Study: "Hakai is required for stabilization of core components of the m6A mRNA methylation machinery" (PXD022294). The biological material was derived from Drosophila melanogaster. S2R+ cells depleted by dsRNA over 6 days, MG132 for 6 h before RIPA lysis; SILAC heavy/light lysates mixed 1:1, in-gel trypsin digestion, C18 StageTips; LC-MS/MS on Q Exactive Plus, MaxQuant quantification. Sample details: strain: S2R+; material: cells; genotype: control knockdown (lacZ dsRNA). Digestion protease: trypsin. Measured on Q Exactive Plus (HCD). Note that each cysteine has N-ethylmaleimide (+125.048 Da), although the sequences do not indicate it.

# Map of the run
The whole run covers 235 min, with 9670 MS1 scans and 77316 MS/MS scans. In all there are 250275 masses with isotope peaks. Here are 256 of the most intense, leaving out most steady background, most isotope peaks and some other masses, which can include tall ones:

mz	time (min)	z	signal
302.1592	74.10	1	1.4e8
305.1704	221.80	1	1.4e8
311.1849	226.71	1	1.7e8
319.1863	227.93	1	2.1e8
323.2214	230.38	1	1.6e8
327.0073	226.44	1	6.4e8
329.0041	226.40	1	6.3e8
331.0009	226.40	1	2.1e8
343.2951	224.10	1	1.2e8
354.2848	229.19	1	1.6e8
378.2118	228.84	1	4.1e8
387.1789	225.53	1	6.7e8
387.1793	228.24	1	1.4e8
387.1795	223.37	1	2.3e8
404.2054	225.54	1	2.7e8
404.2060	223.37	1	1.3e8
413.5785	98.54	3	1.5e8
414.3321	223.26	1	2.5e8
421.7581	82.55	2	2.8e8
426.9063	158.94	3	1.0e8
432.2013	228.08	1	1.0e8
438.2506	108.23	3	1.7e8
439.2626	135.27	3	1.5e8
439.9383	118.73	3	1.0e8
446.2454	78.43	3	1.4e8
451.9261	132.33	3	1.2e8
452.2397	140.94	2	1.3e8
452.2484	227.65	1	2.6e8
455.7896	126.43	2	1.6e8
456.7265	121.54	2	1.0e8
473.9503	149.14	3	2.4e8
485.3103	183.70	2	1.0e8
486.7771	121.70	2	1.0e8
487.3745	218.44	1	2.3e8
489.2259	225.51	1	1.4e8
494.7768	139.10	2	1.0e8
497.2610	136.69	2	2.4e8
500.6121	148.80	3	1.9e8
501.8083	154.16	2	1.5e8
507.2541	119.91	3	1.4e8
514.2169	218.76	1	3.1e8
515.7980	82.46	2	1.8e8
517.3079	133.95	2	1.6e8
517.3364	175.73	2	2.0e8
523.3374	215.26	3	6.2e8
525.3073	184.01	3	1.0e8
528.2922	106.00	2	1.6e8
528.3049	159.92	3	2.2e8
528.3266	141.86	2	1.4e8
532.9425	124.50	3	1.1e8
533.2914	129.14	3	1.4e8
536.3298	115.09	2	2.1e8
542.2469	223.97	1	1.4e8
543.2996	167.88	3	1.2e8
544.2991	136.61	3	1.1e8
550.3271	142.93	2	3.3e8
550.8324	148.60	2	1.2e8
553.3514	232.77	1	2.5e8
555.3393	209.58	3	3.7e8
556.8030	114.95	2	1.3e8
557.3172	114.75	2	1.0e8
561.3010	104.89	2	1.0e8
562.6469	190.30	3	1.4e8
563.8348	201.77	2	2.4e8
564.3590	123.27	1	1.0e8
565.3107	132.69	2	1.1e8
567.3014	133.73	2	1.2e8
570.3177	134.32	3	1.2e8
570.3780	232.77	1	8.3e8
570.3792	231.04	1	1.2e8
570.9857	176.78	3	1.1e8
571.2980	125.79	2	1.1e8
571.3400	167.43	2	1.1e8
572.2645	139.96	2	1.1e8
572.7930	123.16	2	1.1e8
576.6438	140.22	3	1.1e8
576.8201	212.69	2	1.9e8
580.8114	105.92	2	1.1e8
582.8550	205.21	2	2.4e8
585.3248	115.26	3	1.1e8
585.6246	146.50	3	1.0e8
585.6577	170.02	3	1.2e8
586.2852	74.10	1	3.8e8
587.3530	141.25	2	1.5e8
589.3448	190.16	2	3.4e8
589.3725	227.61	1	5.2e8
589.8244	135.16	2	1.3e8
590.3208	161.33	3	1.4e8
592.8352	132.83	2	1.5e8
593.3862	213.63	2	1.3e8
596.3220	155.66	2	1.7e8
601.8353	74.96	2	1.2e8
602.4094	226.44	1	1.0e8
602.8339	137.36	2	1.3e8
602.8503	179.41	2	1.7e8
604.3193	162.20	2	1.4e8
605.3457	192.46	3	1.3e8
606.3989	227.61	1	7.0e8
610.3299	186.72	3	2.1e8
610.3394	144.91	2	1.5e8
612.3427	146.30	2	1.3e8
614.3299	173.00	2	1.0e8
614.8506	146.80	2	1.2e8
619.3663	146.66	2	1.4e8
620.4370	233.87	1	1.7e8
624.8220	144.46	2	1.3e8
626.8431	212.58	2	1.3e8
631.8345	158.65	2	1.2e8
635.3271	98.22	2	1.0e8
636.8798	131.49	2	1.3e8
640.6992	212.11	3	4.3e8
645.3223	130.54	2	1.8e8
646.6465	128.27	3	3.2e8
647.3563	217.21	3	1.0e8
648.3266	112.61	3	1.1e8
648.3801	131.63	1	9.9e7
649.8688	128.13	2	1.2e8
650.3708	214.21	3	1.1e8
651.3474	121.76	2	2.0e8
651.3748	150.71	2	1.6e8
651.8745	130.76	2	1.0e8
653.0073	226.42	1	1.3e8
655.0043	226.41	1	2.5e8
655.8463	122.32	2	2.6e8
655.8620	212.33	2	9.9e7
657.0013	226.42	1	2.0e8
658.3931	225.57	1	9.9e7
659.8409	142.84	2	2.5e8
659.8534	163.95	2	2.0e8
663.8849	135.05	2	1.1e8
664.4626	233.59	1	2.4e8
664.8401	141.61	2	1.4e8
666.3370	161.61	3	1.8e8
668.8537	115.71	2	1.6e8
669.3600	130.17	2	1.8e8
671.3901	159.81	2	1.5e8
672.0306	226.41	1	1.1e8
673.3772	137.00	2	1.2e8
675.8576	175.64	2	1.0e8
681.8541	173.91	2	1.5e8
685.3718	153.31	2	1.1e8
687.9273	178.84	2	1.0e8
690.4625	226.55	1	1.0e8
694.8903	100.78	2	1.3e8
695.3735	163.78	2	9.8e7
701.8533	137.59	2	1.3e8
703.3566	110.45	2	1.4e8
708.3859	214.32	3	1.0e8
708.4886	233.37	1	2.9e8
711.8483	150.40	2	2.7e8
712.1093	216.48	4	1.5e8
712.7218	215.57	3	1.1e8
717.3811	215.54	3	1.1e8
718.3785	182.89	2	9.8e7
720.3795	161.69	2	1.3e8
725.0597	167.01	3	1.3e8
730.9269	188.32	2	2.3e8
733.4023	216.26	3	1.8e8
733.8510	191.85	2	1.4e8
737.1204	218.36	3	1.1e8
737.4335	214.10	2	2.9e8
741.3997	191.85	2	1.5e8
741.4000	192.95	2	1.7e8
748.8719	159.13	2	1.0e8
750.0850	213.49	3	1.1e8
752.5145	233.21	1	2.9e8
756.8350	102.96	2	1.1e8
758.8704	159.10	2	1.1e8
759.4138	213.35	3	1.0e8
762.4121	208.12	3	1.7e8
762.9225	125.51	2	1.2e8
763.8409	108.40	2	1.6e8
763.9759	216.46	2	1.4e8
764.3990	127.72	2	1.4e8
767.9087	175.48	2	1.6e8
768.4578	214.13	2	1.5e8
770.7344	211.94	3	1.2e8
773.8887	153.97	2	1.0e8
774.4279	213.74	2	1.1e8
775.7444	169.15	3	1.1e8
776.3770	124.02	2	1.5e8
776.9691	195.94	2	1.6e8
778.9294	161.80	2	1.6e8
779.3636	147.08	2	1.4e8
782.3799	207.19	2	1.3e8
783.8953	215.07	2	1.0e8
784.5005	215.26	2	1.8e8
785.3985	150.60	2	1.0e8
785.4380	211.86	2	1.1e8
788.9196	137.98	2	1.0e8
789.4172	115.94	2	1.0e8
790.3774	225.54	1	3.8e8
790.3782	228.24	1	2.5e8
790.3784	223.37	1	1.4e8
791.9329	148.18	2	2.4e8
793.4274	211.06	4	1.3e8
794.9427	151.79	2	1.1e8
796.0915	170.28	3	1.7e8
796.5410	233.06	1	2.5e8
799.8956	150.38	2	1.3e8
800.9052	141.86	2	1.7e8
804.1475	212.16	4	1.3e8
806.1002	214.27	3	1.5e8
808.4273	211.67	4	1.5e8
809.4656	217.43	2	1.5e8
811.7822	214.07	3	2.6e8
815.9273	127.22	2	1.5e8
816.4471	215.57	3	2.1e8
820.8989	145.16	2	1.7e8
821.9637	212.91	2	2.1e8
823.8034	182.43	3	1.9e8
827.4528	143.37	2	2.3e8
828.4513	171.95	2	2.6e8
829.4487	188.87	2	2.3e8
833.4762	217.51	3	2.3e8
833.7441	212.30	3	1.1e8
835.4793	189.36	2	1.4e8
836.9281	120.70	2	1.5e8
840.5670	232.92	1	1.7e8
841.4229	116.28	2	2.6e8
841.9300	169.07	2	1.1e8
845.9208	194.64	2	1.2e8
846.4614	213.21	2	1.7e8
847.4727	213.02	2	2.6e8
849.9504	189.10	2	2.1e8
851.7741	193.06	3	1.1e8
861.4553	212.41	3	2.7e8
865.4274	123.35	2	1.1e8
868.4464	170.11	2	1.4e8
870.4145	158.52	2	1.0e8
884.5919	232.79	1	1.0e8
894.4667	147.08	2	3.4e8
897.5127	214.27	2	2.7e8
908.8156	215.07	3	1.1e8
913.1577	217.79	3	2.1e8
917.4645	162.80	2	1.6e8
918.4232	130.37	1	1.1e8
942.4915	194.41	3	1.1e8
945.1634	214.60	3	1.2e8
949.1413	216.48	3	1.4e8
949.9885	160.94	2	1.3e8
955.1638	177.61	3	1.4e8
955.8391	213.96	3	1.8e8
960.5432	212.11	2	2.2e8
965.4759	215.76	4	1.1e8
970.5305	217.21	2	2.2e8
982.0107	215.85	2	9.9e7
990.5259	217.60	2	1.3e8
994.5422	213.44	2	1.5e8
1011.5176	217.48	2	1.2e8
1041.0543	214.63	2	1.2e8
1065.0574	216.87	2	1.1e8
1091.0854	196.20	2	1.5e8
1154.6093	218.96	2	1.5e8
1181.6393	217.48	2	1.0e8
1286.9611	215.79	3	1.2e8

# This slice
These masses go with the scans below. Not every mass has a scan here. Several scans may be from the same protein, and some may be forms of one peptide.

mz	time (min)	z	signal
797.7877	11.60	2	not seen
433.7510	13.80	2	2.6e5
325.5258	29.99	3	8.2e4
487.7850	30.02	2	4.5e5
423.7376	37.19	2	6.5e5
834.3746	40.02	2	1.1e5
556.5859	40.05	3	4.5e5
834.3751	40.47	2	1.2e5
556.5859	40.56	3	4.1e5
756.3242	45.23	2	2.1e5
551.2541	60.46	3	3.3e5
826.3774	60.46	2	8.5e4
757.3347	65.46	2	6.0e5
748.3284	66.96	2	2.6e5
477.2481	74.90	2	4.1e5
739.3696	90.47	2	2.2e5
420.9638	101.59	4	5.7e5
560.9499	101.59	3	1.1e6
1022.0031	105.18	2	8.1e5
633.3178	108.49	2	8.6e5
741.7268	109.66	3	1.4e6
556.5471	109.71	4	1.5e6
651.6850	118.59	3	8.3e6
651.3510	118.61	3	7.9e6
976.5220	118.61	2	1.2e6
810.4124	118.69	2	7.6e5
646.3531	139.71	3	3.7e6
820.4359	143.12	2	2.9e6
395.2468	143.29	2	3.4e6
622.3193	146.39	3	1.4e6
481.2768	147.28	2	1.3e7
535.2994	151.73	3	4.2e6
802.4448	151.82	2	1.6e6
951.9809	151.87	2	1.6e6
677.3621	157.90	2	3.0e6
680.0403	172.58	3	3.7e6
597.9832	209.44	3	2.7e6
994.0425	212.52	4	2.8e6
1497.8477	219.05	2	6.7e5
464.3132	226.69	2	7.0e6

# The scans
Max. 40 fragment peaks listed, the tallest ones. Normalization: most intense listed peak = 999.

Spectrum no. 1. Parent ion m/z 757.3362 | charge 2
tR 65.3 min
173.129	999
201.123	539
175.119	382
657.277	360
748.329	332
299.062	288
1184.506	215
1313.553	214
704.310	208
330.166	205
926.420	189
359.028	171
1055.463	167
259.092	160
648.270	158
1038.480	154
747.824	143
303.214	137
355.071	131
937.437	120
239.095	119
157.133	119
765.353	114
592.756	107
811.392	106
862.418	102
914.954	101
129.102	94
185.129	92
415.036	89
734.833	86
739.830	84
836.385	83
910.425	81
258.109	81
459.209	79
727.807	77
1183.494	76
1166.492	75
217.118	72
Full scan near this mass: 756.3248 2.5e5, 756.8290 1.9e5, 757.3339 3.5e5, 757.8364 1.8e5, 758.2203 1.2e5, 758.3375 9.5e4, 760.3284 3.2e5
Proposed peptides: no confident match

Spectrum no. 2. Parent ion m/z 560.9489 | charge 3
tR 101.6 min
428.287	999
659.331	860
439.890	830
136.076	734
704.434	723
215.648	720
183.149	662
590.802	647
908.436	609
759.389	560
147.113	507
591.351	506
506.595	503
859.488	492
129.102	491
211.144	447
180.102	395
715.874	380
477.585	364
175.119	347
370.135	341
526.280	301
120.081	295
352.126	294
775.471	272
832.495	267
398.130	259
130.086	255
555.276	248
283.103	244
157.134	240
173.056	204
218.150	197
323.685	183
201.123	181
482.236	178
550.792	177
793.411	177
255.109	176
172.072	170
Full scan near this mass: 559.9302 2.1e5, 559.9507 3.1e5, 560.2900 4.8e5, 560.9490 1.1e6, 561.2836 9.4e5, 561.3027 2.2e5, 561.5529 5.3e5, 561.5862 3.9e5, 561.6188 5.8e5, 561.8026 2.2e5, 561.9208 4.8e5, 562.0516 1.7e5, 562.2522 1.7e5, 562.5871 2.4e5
Proposed peptides: {"YSLHEYIETDVRR": 0.99}
Protein: Histone-lysine N-methyltransferase SETD1 (Set1, Q5LJZ2)
Annotation:
Y immonium 136.076
y1 175.119
y3(2+) 215.648
y5(2+) 323.685
y10(3+) 439.890
y11(3+) 477.585
y12(3+) 506.595
y8(2+) 526.280
precursor-NH3(3+) 555.276
y9(2+) 590.802
y10(2+) 659.331
y11(2+) 715.874
y12(2+) 759.389

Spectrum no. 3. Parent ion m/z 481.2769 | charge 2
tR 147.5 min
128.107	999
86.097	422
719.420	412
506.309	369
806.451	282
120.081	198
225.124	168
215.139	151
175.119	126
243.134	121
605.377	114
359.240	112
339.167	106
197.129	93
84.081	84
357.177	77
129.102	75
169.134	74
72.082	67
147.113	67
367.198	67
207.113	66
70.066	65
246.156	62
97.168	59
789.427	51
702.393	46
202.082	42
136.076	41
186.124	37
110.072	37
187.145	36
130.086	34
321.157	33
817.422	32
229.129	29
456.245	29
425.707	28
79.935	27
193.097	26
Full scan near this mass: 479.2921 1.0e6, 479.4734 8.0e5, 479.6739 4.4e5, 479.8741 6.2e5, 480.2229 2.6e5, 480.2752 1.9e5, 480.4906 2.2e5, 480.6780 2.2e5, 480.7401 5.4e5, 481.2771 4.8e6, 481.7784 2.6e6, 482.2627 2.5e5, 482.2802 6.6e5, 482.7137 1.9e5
Proposed peptides: {"ILNDLFAR": 0.30}
Protein: Adenylyl cyclase 78C (Ac78C, Q9VP76), if the peptide is right
Annotation:
L/I immonium 86.097
F immonium 120.081
y1 175.119
y2-NH3 229.129
y2 246.156
b4 456.245
y4 506.309

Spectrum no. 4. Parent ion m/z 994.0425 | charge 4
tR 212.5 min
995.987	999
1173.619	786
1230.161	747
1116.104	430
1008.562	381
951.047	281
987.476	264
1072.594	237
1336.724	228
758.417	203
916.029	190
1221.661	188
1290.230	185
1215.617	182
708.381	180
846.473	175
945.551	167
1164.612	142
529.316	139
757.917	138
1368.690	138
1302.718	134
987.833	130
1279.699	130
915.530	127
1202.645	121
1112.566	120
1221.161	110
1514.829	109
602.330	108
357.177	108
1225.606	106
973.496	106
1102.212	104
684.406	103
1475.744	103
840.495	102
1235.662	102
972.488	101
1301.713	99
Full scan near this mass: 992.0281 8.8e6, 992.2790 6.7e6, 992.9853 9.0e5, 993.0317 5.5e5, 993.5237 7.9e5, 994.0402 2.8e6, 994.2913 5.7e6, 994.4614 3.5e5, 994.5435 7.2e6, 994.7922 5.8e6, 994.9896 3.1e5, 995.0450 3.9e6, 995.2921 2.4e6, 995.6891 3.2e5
Proposed peptides: {"LKEVYNVVQEVNVLDSQDAANLALLSRPELGVTFTK": 0.90}
Protein: glycogenin glucosyltransferase (Gyg, A0A0B4LFW5)
Annotation:
internal VQE 357.177
b12(2+) 708.381
b13(2+) 757.917
b13(2+)+i 758.417
b7 846.473
y17(2+) 915.530
y17(2+)+i 916.029
b8 945.551
y18(2+) 951.047
y19(2+) 1008.562
y20(2+) 1072.594
y21(2+) 1116.104
y22-H2O(2+) 1164.612
y22(2+) 1173.619
b10 1202.645
y23-H2O(2+) 1221.161
y23-NH3(2+) 1221.661
y23(2+) 1230.161
y24(2+) 1279.699
b11 1301.713
b11+i 1302.718
y25(2+) 1336.724
b13 1514.829

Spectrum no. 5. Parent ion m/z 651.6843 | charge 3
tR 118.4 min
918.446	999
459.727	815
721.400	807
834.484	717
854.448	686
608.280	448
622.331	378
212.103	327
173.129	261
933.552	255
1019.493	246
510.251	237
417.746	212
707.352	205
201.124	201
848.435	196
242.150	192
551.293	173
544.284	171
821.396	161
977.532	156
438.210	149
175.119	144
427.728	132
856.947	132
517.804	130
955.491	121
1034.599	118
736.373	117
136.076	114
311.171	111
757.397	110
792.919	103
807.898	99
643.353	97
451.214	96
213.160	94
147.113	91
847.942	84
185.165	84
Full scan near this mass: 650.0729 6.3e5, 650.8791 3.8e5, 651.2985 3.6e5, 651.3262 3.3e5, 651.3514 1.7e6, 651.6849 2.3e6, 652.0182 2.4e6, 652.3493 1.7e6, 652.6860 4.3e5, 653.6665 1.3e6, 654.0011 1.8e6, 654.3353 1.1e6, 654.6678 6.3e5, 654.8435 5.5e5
Proposed peptides: {"TAHQLAVLVTPNVSQAM[Oxidation]R as its M+1 isotope": 0.99}
Protein: glycogenin glucosyltransferase (Gyg, A0A0B4LFW5)
Annotation:
internal VT-CO 173.129
y1 175.119
internal VL-CO 185.165
internal VT 201.124
internal PN 212.103
internal VL 213.160
internal QL 242.150
internal PNV 311.171
b8(2+) 417.746
y8-CH4SO(2+) 427.728
b4 438.210
y8-NH3(2+) 451.214
y8(2+) 459.727
y9(2+) 510.251
b10(2+) 517.804
y5-CH4SO 544.284
b5 551.293
y5 608.280
b6 622.331
y6-CH4SO 643.353
y6 707.352
b7 721.400
y7-CH4SO 757.397
y7 821.396
b8 834.484
y8-CH4SO 854.448
y8 918.446
b9 933.552
y9-CH4SO 955.491
y9 1019.493
b10 1034.599

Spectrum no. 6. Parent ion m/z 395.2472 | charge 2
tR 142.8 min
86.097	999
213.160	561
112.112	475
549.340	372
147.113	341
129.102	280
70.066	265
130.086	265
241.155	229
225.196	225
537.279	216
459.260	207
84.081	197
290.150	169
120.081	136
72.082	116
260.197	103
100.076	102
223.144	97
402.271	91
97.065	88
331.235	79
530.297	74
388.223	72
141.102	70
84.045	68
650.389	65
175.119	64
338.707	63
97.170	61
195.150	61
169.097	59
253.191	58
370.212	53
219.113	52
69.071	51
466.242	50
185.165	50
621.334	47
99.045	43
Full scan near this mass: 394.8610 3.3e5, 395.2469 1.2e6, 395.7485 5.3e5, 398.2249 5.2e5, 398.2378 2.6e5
Proposed peptides: not identified

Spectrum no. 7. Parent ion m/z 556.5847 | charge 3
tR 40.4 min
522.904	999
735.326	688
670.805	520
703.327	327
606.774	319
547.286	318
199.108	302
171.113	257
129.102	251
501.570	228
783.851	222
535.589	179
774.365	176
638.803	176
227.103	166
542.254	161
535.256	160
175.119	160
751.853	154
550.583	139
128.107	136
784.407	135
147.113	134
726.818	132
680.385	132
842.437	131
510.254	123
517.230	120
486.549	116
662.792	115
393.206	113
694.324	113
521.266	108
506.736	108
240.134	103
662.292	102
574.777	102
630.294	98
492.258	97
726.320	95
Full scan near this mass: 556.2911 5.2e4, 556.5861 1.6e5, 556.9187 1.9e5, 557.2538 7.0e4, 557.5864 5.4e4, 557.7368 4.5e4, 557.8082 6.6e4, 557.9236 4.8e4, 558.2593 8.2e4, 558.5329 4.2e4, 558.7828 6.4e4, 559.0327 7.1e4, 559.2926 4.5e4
Proposed peptides: {"TPEQEAYENQM[Oxidation]RR": 0.99}
Protein: glycogenin glucosyltransferase (Gyg, A0A0B4LFW5)
Annotation:
a2 171.113
y1 175.119
b2 199.108
internal PE 227.103
y7(2+) 506.736
y8-CH4SO(2+) 510.254
y12(3+) 522.904
precursor-CH4SO(3+) 535.256
precursor-CH4SO(3+)+i 535.589
y8(2+) 542.254
precursor-H2O(3+) 550.583
y9-CH4SO(2+) 574.777
y9(2+) 606.774
y10-CH4SO(2+) 638.803
y10-NH3(2+) 662.292
y10-NH3(2+)+i 662.792
y10(2+) 670.805
y5-NH3 703.327
y11-H2O(2+) 726.320
y11-NH3(2+) 726.818
y11(2+) 735.326
y12-CH4SO(2+) 751.853
y12(2+) 783.851

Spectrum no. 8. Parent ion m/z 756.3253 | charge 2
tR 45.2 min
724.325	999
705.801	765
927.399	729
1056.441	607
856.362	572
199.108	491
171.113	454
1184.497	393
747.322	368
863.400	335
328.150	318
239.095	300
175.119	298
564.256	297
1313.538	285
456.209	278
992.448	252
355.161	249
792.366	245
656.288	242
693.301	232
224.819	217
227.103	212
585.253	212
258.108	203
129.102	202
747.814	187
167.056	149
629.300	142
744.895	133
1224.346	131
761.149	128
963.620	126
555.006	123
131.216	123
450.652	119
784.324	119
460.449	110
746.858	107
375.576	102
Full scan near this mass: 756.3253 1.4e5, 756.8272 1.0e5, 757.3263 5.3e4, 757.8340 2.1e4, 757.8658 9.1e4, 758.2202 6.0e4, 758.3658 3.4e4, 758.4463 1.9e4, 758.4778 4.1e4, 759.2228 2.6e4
Compared with scan 7, this peptide measures about 156.10 Da lighter. Recurring here: that scan's b2 and y1. Moved by the same mass, divided by the ion's charge: scan 7's y12(2+) to 705.801 (y11(2+) here).
Proposed peptides: {"TPEQEAYENQM[Oxidation]R": 0.99}
Protein: glycogenin glucosyltransferase (Gyg, A0A0B4LFW5)
Annotation:
a2 171.113
y1 175.119
b2 199.108
internal PE 227.103
internal EQ 258.108
b3 328.150
internal PEQ 355.161
b4 456.209
y4 564.256
b5 585.253
y5-CH4SO 629.300
b6 656.288
y5 693.301
y11(2+) 705.801
precursor-CH4SO(2+) 724.325
precursor-H2O(2+) 747.322
precursor-NH3(2+) 747.814
y6-CH4SO 792.366
y6 856.362
y7-CH4SO 863.400
y7 927.399
y8-CH4SO 992.448
y8 1056.441
y9 1184.497
y10 1313.538

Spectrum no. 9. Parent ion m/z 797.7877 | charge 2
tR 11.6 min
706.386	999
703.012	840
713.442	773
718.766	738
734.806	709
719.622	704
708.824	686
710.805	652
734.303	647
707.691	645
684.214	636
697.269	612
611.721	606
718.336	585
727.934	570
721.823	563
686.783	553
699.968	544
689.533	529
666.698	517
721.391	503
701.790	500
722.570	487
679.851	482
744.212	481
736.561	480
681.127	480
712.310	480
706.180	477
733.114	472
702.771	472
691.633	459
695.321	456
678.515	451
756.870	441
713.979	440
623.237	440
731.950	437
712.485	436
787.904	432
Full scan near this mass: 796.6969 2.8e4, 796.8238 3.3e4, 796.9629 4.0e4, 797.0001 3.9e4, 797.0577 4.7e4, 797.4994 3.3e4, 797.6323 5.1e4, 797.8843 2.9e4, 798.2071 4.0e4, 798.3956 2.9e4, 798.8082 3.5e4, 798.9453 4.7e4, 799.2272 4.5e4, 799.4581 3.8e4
Proposed peptides: unassigned

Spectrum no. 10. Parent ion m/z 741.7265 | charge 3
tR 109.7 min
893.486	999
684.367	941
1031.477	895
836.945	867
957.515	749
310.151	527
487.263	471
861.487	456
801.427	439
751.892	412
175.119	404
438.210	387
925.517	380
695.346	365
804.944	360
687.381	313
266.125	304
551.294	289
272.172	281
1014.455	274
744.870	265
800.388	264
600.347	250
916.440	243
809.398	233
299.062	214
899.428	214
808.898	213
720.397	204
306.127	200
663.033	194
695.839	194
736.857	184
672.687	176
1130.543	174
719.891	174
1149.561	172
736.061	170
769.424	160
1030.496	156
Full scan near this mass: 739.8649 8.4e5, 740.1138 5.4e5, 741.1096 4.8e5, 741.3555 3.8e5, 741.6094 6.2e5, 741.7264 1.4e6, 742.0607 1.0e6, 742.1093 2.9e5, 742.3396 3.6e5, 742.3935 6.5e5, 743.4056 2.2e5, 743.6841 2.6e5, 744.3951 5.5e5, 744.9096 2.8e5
Proposed peptides: {"TAHQLAVLVTPNVSQAM[Oxidation]RDR": 0.90}
Protein: glycogenin glucosyltransferase (Gyg, A0A0B4LFW5)
Annotation:
y1 175.119
b3 310.151
b4 438.210
b5 551.294
y18(3+) 684.367
y12(2+) 695.346
y13-CH4SO(2+) 719.891
precursor-CH4SO(3+) 720.397
y13(2+) 751.892
y14-CH4SO(2+) 769.424
y14(2+) 801.427
y15-CH4SO(2+) 804.944
y15(2+) 836.945
y16-CH4SO(2+) 861.487
y16(2+) 893.486
y17-CH4SO(2+) 925.517
y17(2+) 957.515

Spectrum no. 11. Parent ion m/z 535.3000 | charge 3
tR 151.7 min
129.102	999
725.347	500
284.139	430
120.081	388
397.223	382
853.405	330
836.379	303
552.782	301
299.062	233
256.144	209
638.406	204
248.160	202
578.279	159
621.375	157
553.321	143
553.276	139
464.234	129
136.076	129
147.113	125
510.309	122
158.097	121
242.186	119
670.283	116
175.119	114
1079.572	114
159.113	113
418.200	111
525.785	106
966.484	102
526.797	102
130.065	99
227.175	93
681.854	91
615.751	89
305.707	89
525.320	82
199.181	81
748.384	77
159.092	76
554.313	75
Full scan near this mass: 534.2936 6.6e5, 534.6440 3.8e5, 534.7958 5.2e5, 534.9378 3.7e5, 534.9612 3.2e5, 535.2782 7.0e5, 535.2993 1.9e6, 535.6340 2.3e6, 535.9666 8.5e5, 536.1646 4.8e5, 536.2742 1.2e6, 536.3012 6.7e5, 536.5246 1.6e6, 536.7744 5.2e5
Proposed peptides: {"LKPWLIQFNSETK": 0.99}
Protein: glycogenin glucosyltransferase (Gyg, A0A0B4LFW5)
Annotation:
F immonium 120.081
y1-H2O 129.102
y1 147.113
W immonium 159.092
internal LI-CO 199.181
internal LI 227.175
b2 242.186
y2 248.160
internal PW-CO 256.144
internal PW 284.139
internal PWL 397.223
y7-H2O(2+) 418.200
y4 464.234
internal PWLI 510.309
b4 525.320
y5 578.279
b5-NH3 621.375
b5 638.406
y11(2+) 681.854
y6 725.347
y7-NH3 836.379
y7 853.405
y8 966.484
y9 1079.572

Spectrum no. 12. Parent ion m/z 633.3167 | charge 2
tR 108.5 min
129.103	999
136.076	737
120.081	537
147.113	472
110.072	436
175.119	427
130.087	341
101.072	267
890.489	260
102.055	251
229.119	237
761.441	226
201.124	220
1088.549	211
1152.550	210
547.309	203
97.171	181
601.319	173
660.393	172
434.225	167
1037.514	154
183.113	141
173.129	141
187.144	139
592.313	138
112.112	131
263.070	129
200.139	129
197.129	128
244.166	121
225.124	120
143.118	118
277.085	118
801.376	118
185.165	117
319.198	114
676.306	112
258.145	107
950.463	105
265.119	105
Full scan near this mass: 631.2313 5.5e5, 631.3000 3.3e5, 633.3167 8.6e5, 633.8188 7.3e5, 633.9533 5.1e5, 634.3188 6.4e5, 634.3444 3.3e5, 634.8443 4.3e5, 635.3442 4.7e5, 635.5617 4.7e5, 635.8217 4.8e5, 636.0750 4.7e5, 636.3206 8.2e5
Proposed peptides: {"IDM[Oxidation]ETIIDATK": 0.99}
Protein: Histone-lysine N-methyltransferase SETD1 (Set1, Q5LJZ2)
Annotation:
E immonium 102.055
y1-H2O 129.103
y1-NH3 130.087
y1 147.113
a2 201.124
b2 229.119
y3 319.198
y4 434.225
y5 547.309
precursor-CH4SO(2+) 601.319
y6 660.393
y7 761.441
y8 890.489
y9 1037.514
y10-CH4SO 1088.549
y10 1152.550

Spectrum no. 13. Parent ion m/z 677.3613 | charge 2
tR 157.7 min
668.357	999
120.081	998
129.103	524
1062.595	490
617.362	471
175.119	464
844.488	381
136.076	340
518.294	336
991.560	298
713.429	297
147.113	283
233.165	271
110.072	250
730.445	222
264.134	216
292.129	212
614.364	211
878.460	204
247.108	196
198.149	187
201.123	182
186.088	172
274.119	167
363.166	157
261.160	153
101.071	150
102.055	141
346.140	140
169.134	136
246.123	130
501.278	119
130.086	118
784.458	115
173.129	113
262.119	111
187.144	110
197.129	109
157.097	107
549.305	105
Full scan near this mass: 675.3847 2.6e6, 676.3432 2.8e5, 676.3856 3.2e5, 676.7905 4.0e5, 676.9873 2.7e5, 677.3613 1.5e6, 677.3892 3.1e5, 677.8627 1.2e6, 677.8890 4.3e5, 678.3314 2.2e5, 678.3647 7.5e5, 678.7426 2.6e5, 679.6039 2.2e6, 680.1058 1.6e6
Proposed peptides: {"QYAFNIVTIER": 0.99}
Protein: LD07342p (mip130, Q9W542)
Annotation:
a1 101.071
E immonium 102.055
F immonium 120.081
Y immonium 136.076
internal VT-CO 173.129
y1 175.119
internal VT 201.123
internal FN 262.119
a2 264.134
b2-H2O 274.119
b2 292.129
b3-NH3 346.140
b3 363.166
y4 518.294
y5 617.362
precursor-H2O(2+) 668.357
y6 730.445
y7 844.488
y8 991.560
y9 1062.595

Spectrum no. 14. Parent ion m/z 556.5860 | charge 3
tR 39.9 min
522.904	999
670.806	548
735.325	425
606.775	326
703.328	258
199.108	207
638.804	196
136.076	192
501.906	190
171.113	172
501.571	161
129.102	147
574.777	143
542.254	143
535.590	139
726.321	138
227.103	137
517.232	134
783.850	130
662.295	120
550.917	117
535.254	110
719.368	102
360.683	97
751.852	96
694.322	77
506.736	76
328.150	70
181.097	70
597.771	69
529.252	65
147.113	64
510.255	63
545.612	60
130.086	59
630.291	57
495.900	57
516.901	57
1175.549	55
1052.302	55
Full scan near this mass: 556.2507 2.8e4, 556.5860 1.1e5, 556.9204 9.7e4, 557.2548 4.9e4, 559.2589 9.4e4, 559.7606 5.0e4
The same precursor as scan 7. Recurring here: that scan's b2, y7(2+), y8(2+), y9(2+), y10(2+), y11(2+), y12(2+) and y12(3+).
Proposed peptides: {"TPEQEAYENQM[Oxidation]RR": 0.99}
Protein: glycogenin glucosyltransferase (Gyg, A0A0B4LFW5)
Annotation:
Y immonium 136.076
a2 171.113
b2-H2O 181.097
b2 199.108
internal PE 227.103
b3 328.150
y5(2+) 360.683
y7(2+) 506.736
y8-CH4SO(2+) 510.255
y12(3+) 522.904
precursor-CH4SO(3+) 535.254
precursor-CH4SO(3+)+i 535.590
y8(2+) 542.254
y9-CH4SO(2+) 574.777
y9-H2O(2+) 597.771
y9(2+) 606.775
y10-CH4SO(2+) 638.804
y10-NH3(2+) 662.295
y10(2+) 670.806
y5-NH3 703.328
y11-H2O(2+) 726.321
y11(2+) 735.325
y12-CH4SO(2+) 751.852
y12(2+) 783.850

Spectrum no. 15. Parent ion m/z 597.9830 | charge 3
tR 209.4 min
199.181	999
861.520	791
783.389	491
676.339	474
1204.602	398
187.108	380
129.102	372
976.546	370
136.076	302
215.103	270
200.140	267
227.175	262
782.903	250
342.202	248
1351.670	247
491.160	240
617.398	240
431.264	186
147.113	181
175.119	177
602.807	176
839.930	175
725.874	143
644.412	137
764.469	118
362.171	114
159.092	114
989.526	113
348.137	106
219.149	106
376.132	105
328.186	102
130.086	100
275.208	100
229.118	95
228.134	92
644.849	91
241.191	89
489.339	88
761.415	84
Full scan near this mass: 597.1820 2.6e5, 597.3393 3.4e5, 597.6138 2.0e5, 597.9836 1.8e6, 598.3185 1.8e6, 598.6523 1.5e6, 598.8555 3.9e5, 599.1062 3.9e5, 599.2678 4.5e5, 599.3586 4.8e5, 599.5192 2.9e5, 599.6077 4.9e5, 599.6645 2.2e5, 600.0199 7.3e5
Proposed peptides: {"ILDVFCDPFGATLKK": 0.99}
Protein: Histone-lysine N-methyltransferase SETD1 (Set1, Q5LJZ2)
Annotation:
y1-H2O 129.102
y1-NH3 130.086
y1 147.113
internal DV-CO 187.108
a2 199.181
internal DV 215.103
b2 227.175
internal LD 229.118
y2 275.208
internal LDV 328.186
b3 342.202
internal FC-CO 348.137
internal DVF 362.171
internal FC 376.132
y8(2+) 431.264
y4 489.339
internal FCD 491.160
y10(2+) 602.807
y6 617.398
y11(2+) 676.339
y12(2+) 725.874
y7 764.469
y13(2+) 783.389
y14(2+) 839.930
y8 861.520
y9 976.546
y10 1204.602
y11 1351.670

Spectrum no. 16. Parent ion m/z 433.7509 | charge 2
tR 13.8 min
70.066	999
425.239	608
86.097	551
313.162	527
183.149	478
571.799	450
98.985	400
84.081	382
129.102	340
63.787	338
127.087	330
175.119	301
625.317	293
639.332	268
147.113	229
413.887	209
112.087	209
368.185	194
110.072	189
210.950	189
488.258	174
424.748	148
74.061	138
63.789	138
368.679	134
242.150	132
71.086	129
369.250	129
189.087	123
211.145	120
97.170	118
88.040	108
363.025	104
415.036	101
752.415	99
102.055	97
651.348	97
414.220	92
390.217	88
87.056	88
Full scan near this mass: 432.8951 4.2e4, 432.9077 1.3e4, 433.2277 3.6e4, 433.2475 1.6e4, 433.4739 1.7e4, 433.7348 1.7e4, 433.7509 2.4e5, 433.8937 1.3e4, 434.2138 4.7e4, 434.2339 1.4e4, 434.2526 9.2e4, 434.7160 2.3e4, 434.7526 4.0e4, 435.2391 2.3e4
Proposed peptides: no peptide assigned

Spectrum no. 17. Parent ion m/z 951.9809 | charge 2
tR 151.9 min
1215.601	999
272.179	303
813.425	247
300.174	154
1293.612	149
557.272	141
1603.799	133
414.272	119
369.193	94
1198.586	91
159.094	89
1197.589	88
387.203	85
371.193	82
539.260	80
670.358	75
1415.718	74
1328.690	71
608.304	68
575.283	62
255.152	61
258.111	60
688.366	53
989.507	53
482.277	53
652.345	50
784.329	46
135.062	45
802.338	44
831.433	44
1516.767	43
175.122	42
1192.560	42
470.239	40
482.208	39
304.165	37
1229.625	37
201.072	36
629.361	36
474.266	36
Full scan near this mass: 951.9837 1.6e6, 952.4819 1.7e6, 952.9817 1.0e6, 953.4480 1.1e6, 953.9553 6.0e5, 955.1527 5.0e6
Proposed peptides: no reliable match

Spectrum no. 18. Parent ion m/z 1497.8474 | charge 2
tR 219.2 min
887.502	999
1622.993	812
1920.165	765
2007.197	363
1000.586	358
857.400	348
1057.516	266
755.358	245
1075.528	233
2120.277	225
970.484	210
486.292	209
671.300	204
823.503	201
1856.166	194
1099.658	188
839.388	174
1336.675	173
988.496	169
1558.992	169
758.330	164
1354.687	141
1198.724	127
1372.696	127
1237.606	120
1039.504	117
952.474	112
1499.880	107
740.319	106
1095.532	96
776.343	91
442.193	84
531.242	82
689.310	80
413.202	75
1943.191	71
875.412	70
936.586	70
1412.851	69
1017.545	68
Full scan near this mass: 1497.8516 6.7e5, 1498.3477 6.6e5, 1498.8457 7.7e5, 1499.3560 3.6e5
Proposed peptides: no confident match

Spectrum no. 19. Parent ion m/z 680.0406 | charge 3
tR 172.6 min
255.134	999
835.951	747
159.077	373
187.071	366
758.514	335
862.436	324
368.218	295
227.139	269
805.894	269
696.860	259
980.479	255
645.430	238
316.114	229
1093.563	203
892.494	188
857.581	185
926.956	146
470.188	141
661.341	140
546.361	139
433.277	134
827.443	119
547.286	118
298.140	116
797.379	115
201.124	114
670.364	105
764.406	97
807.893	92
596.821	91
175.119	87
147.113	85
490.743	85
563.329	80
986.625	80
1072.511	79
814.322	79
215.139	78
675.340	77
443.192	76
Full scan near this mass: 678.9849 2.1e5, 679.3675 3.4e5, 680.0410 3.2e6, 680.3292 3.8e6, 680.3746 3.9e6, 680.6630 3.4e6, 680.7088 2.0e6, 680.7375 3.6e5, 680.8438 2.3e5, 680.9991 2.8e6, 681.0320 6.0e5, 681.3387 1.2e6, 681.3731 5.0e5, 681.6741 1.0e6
Proposed peptides: none found

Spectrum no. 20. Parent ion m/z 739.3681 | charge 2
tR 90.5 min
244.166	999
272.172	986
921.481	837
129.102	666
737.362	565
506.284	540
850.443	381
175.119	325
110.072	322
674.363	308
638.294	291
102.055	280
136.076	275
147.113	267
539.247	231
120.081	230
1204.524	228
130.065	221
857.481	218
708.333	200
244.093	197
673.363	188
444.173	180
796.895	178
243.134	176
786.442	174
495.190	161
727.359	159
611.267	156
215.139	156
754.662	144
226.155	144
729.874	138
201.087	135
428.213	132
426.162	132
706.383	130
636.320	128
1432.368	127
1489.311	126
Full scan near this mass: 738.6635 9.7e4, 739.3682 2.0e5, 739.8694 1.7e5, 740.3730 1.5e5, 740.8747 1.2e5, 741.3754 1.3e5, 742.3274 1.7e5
Proposed peptides: {"EAENIAIVSQM[Oxidation]TR": 0.99}
Protein: Histone-lysine N-methyltransferase SETD1 (Set1, Q5LJZ2)
Annotation:
a1 102.055
y1 175.119
b2 201.087
b4-H2O 426.162
internal AENI 428.213
b4 444.173
b5-H2O 539.247
b6-NH3 611.267
y5 638.294
y6-CH4SO 673.363
y6 737.362
y7-CH4SO 786.442
y7 850.443
y8-CH4SO 857.481
y8 921.481

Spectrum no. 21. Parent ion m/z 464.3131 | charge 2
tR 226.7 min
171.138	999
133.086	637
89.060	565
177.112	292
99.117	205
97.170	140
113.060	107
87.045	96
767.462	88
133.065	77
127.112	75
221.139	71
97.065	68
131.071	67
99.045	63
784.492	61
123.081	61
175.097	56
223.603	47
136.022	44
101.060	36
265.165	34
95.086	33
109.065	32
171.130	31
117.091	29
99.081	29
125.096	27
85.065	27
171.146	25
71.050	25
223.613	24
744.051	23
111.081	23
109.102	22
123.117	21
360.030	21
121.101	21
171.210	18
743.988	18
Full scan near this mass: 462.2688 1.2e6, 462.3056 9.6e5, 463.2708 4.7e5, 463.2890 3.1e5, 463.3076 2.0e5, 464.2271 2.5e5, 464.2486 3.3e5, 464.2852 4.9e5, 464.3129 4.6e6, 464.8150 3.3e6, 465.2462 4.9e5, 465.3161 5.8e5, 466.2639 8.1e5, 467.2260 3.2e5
Proposed peptides: none found

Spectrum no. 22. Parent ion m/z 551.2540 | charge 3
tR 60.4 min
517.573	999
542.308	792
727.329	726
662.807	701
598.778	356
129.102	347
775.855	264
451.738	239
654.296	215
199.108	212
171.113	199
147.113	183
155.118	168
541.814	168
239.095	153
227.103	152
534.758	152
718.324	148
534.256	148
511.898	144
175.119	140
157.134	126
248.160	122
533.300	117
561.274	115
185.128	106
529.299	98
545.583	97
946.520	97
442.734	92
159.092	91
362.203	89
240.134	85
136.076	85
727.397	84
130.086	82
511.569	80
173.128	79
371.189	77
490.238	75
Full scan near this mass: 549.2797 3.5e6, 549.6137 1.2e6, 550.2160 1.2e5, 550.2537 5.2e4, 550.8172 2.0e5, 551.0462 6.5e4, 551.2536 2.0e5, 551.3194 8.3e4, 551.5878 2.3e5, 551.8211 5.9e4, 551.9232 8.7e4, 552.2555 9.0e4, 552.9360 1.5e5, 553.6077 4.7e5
Compared with scan 7, the neutral mass is about 15.99 Da lighter. The peaks in common include scan 7's b2 and y1. Shifted by that mass, divided by the ion's charge: scan 7's y8(2+) to 534.256, y9(2+) to 598.778, y10(2+) to 662.807, y11(2+) to 727.329, y12(2+) to 775.855.
Proposed peptides: {"TPEQEAYENQMRR": 0.99}
Protein: glycogenin glucosyltransferase (Gyg, A0A0B4LFW5)
Annotation:
Y immonium 136.076
a2 171.113
y1 175.119
b2 199.108
y12(3+) 517.573
y8(2+) 534.256
y8(2+)+i 534.758
precursor-NH3(3+) 545.583
y9(2+) 598.778
y10-NH3(2+) 654.296
y10(2+) 662.807
y11-H2O(2+) 718.324
y11(2+) 727.329
y12(2+) 775.855

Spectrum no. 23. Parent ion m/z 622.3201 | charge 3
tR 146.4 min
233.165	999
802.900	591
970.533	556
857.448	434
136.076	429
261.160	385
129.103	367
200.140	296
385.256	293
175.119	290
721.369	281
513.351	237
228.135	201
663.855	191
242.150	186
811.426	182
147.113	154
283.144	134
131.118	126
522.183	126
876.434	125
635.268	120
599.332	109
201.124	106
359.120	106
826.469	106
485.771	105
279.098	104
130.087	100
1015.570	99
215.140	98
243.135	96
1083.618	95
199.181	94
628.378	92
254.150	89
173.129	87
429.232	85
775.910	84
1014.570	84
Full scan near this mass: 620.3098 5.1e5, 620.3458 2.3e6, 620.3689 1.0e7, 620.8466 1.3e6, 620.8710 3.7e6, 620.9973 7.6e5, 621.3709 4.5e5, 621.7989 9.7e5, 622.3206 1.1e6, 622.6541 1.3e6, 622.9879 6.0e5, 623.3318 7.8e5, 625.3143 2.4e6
Proposed peptides: {"LFYDENIINDDKPLR": 0.99}
Protein: LD07342p (mip130, Q9W542)
Annotation:
Y immonium 136.076
y1 175.119
internal NI-CO 200.140
internal NI 228.135
a2 233.165
b2 261.160
internal YD 279.098
internal DEN 359.120
y3 385.256
y7(2+) 429.232
y8(2+) 485.771
y4 513.351
internal YDEN 522.183
y10(2+) 599.332
y5 628.378
y11(2+) 663.855
y12(2+) 721.369
y13(2+) 802.900
y7 857.448
y14(2+) 876.434
y8 970.533
y9 1083.618

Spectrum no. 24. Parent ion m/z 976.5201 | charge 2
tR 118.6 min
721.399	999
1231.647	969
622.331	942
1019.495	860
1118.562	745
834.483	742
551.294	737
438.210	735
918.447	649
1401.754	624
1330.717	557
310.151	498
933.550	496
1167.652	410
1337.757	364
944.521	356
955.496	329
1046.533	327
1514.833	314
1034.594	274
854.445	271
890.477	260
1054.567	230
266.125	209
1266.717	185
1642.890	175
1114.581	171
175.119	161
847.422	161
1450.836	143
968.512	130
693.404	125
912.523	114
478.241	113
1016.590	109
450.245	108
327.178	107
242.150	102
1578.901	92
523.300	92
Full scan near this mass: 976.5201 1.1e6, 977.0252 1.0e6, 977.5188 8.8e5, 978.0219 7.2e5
Relative to scan 10, the neutral mass is about 271.13 Da lighter. Shared peaks include scan 10's b3, b4, b5 and y1.
Proposed peptides: {"TAHQLAVLVTPNVSQAM[Oxidation]R": 0.99}
Protein: glycogenin glucosyltransferase (Gyg, A0A0B4LFW5)
Annotation:
y1 175.119
internal QL 242.150
internal HQ 266.125
b3 310.151
b4 438.210
internal AHQL 450.245
a5 523.300
b5 551.294
b6 622.331
a7 693.404
b7 721.399
b8 834.483
y8-CH4SO 854.445
y16(2+) 890.477
y8 918.447
b9 933.550
precursor-CH4SO(2+) 944.521
y9-CH4SO 955.496
b10-H2O 1016.590
y9 1019.495
b10 1034.594
y10-CH4SO 1054.567
y10 1118.562
y11-CH4SO 1167.652
y11 1231.647
y12-CH4SO 1266.717
y12 1330.717
y13-CH4SO 1337.757
y13 1401.754
y14-CH4SO 1450.836
y14 1514.833
y15-CH4SO 1578.901
y15 1642.890

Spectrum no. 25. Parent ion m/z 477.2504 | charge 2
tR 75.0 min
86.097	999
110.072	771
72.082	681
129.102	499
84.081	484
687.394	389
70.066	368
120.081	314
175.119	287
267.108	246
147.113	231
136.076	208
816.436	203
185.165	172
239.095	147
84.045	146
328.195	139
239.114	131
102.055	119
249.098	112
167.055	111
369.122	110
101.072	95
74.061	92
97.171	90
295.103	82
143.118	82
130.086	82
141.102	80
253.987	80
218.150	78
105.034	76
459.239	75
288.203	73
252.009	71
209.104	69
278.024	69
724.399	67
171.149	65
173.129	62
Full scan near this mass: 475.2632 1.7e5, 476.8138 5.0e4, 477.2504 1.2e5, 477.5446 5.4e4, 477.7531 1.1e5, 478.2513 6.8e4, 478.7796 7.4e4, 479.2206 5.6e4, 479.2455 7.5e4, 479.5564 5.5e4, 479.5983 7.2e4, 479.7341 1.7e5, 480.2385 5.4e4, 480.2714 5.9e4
Proposed peptides: {"HEWVNIR": 0.95}
Protein: LD07342p (mip130, Q9W542)
Annotation:
V immonium 72.082
E-H2O immonium 84.045
L/I immonium 86.097
E immonium 102.055
H immonium 110.072
y1 175.119
a2 239.114
b2-H2O 249.098
b2 267.108
y2 288.203
y5 687.394
y6 816.436

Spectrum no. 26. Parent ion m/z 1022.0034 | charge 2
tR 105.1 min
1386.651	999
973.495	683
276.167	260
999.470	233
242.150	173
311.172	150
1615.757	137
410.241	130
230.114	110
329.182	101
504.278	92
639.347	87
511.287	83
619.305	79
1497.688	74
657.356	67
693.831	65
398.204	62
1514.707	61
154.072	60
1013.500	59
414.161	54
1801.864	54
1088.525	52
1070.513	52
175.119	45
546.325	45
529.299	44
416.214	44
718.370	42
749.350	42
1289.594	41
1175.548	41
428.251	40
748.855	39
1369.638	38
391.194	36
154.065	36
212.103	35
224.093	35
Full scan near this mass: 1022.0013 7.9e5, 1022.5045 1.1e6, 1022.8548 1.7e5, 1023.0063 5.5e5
Proposed peptides: {"LQSVTQPNSDPGTVDLDTR": 0.99}
Protein: Histone-lysine N-methyltransferase SETD1 (Set1, Q5LJZ2)
Annotation:
y1 175.119
internal PN 212.103
internal TQ 230.114
b2 242.150
y2 276.167
b3-H2O 311.172
b3 329.182
y3 391.194
b4-H2O 410.241
internal PNSD 414.161
internal QSVT 416.214
b4 428.251
y4 504.278
b5-H2O 511.287
b5 529.299
y5 619.305
b6-H2O 639.347
b6 657.356
y13(2+) 693.831
y6 718.370
y14-H2O(2+) 748.855
y14-NH3(2+) 749.350
y9 973.495
b10 1070.513
y10 1088.525
y11 1175.548
y12 1289.594
y13 1386.651
y14-NH3 1497.688
y14 1514.707
y15 1615.757
y17 1801.864

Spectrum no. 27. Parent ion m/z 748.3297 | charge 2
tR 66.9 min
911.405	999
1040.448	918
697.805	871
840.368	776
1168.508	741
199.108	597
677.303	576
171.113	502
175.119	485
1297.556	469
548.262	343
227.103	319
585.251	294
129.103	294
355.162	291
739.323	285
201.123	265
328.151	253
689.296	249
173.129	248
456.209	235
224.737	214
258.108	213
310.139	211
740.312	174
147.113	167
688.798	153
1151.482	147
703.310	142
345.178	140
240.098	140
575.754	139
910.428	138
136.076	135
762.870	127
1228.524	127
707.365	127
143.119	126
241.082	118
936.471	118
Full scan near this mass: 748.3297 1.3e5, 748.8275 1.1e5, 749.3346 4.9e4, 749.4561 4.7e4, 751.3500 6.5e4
Relative to scan 8, this peptide measures about 15.99 Da lighter. Shared peaks include that scan's b2, b3, b4, b5 and y1. Shifted by that mass: scan 8's y4 to 548.262, y5 to 677.303, y6 to 840.368, y7 to 911.405, y8 to 1040.448.
Proposed peptides: {"TPEQEAYENQMR": 0.99}
Protein: glycogenin glucosyltransferase (Gyg, A0A0B4LFW5)
Annotation:
Y immonium 136.076
a2 171.113
y1 175.119
b2 199.108
internal PE 227.103
internal EQ-H2O 240.098
internal EQ 258.108
b3-H2O 310.139
b3 328.151
internal PEQ 355.162
b4 456.209
y4 548.262
y9-H2O(2+) 575.754
b5 585.251
y5 677.303
y11-H2O(2+) 688.798
y11-NH3(2+) 689.296
y11(2+) 697.805
precursor-H2O(2+) 739.323
y6 840.368
y7 911.405
y8 1040.448
y9-NH3 1151.482
y9 1168.508
y10 1297.556

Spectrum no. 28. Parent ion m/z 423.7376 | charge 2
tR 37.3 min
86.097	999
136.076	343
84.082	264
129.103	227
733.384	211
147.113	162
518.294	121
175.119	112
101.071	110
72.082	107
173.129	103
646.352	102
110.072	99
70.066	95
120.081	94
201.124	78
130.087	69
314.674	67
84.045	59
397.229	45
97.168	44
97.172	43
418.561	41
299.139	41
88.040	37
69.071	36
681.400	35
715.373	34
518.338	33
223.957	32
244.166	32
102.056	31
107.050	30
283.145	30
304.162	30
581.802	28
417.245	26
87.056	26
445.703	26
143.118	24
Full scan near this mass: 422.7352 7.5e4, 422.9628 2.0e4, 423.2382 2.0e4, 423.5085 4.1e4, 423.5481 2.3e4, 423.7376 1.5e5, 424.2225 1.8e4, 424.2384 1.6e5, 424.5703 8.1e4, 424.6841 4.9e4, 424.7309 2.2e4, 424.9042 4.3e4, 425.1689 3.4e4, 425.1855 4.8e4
Proposed peptides: {"ISQTLER": 0.99}
Protein: glycogenin glucosyltransferase (Gyg, A0A0B4LFW5)
Annotation:
E-H2O immonium 84.045
L/I immonium 86.097
Q immonium 101.071
E immonium 102.056
a2 173.129
y1 175.119
b2 201.124
y2 304.162
y5-H2O(2+) 314.674
y3 417.245
y4 518.294
y5 646.352
y6-H2O 715.373
y6 733.384

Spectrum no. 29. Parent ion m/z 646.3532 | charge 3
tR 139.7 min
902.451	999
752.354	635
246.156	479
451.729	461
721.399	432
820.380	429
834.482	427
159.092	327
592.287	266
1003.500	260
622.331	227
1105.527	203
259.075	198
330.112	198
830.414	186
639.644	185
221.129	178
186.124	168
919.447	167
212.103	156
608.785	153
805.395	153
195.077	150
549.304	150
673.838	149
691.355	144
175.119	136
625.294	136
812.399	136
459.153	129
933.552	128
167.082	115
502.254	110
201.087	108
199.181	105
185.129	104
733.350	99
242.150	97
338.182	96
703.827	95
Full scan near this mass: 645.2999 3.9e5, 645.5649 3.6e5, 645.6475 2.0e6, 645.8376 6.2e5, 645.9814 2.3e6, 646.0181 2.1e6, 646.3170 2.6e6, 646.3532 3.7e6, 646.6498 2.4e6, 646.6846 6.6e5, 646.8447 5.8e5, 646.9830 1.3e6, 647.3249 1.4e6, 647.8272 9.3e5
Proposed peptides: {"TAHQLAVLVTPNVSQAMR as its M+1 isotope": 0.99}
Protein: glycogenin glucosyltransferase (Gyg, A0A0B4LFW5)
Annotation:
y1 175.119
internal LA 185.129
internal PN 212.103
internal QL 242.150
y8(2+) 451.729
y9(2+) 502.254
y5 592.287
b6 622.331
y6 691.355
b7 721.399
y7 805.395
b8 834.482
y8 902.451
b9 933.552
y9 1003.500

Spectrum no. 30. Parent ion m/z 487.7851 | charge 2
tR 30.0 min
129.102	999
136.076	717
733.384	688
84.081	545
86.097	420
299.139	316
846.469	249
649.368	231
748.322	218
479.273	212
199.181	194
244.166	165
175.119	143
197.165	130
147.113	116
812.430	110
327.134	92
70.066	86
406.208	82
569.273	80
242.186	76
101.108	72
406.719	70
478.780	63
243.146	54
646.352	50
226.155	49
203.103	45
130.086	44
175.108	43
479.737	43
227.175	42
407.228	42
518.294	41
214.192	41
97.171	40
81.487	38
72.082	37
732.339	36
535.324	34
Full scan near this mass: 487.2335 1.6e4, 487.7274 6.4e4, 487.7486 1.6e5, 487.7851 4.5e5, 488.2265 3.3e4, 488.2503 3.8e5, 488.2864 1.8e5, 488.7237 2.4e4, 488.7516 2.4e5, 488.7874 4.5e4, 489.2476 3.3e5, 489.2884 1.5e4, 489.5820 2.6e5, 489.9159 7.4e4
Compared with scan 28, the neutral mass is about 128.10 Da heavier. Recurring here: that scan's y1, y4, y5 and y6.
Proposed peptides: {"KISQTLER": 0.99}
Protein: glycogenin glucosyltransferase (Gyg, A0A0B4LFW5)
Annotation:
K-NH3 immonium 84.081
L/I immonium 86.097
a1 101.108
y1 175.119
a2 214.192
b2 242.186
precursor-H2O(2+) 478.780
precursor-NH3(2+) 479.273
y4 518.294
y5 646.352
y6 733.384
y7 846.469

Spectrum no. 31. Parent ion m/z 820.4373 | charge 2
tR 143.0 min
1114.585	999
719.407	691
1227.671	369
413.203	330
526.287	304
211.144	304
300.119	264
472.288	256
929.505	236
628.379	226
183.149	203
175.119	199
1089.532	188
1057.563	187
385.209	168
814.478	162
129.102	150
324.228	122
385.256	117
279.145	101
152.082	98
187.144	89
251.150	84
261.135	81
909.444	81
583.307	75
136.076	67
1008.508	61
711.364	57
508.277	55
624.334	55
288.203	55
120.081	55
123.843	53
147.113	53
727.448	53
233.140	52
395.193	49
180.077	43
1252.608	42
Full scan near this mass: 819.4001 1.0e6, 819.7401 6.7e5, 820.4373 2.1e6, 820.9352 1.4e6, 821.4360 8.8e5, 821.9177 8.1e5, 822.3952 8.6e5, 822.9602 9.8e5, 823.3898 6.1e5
Proposed peptides: {"SDPLLGQDSVGVSPIR": 0.99}
Protein: LD07342p (mip130, Q9W542)
Annotation:
y1 175.119
internal PL-CO 183.149
internal PL 211.144
y2 288.203
b3 300.119
internal PLL 324.228
a4 385.209
y3 385.256
b4-H2O 395.193
b4 413.203
y4 472.288
b5-H2O 508.277
b5 526.287
b6 583.307
internal PLLGQD 624.334
y6 628.379
b7 711.364
y14(2+) 719.407
y7 727.448
y8 814.478
y9 929.505
y10 1057.563
y11 1114.585
y12 1227.671

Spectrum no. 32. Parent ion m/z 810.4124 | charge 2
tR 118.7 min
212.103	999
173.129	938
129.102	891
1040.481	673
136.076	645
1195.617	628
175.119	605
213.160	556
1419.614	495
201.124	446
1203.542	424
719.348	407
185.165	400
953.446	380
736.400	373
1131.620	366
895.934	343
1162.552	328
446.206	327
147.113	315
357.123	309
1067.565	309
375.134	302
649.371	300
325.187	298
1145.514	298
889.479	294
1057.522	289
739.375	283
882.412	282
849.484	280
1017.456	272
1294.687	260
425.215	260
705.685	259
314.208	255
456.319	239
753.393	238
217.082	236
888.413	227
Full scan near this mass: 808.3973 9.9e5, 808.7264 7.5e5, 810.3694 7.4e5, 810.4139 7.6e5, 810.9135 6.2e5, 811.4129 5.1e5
Proposed peptides: {"NPNVQAM[Oxidation]ISPTYLR": 0.99}
Protein: LD07342p (mip130, Q9W542)
Annotation:
Y immonium 136.076
y1 175.119
b2 212.103
b4 425.215
internal VQAM[Oxidation] 446.206
y5 649.371
y6 736.400
y13(2+) 753.393
y7 849.484
b9-H2O 953.446
y9 1067.565
y10-CH4SO 1131.620
y10 1195.617
y11 1294.687
Probable co-eluting peptide: TVSEYSAYWEQTR (2+, m/z 810.37): b2 201.124, y5 719.348, y6 882.412, y8 1040.481, y9 1203.542, y11 1419.614

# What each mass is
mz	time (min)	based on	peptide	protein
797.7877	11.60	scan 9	no label	-
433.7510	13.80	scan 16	no label	-
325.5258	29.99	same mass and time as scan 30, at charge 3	KISQTLER	Gyg
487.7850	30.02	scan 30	KISQTLER	Gyg
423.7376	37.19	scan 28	ISQTLER	Gyg
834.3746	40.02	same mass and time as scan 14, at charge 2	TPEQEAYENQM[Oxidation]RR	Gyg
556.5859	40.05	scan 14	TPEQEAYENQM[Oxidation]RR	Gyg
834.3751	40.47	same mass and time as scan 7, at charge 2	TPEQEAYENQM[Oxidation]RR	Gyg
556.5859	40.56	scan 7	TPEQEAYENQM[Oxidation]RR	Gyg
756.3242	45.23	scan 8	TPEQEAYENQM[Oxidation]R	Gyg
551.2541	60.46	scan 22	TPEQEAYENQMRR	Gyg
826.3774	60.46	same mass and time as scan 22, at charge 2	TPEQEAYENQMRR	Gyg
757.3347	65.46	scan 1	no label	-
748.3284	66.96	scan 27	TPEQEAYENQMR	Gyg
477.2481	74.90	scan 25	HEWVNIR	mip130
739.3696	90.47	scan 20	EAENIAIVSQM[Oxidation]TR	Set1
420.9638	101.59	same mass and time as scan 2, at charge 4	YSLHEYIETDVRR	Set1
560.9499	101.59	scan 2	YSLHEYIETDVRR	Set1
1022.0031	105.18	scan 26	LQSVTQPNSDPGTVDLDTR	Set1
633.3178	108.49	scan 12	IDM[Oxidation]ETIIDATK	Set1
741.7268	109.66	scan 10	TAHQLAVLVTPNVSQAM[Oxidation]RDR	Gyg
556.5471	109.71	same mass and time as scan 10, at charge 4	TAHQLAVLVTPNVSQAM[Oxidation]RDR	Gyg
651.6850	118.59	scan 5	TAHQLAVLVTPNVSQAM[Oxidation]R as its M+1 isotope	Gyg
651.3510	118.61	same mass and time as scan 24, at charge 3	TAHQLAVLVTPNVSQAM[Oxidation]R	Gyg
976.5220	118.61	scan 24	TAHQLAVLVTPNVSQAM[Oxidation]R	Gyg
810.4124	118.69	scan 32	NPNVQAM[Oxidation]ISPTYLR	mip130
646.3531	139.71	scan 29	TAHQLAVLVTPNVSQAMR as its M+1 isotope	Gyg
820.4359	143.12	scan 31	SDPLLGQDSVGVSPIR	mip130
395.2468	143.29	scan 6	no label	-
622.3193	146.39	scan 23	LFYDENIINDDKPLR	mip130
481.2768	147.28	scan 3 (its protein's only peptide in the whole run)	ILNDLFAR (only a guess)	Ac78C, if the peptide is right (rests on one peptide)
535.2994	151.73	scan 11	LKPWLIQFNSETK	Gyg
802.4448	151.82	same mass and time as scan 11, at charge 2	LKPWLIQFNSETK	Gyg
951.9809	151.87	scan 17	no label	-
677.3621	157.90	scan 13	QYAFNIVTIER	mip130
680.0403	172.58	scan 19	no label	-
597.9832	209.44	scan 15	ILDVFCDPFGATLKK	Set1
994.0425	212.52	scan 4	LKEVYNVVQEVNVLDSQDAANLALLSRPELGVTFTK	Gyg
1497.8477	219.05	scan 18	no label	-
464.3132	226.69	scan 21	no label	-

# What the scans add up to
- Scans 2, 12, 15, 20 and 26: 5 peptides of Histone-lysine N-methyltransferase SETD1 (Set1, Q5LJZ2). These scans cover residues 171-185, 395-407, 506-524, 1265-1277 and 1561-1571 of its 1641 residues.
- Scans 4, 5, 7, 8, 10, 11, 14, 22, 24, 27, 28, 29 and 30: 8 peptides of glycogenin glucosyltransferase (Gyg, A0A0B4LFW5). These scans cover residues 31-86, 217-229, 515-527 and 549-556 of its 699 residues.
- Scans 13, 23, 25, 31 and 32: 5 peptides of LD07342p (mip130, Q9W542). These scans cover residues 146-160, 345-351, 552-567, 636-646 and 668-681 of its 986 residues.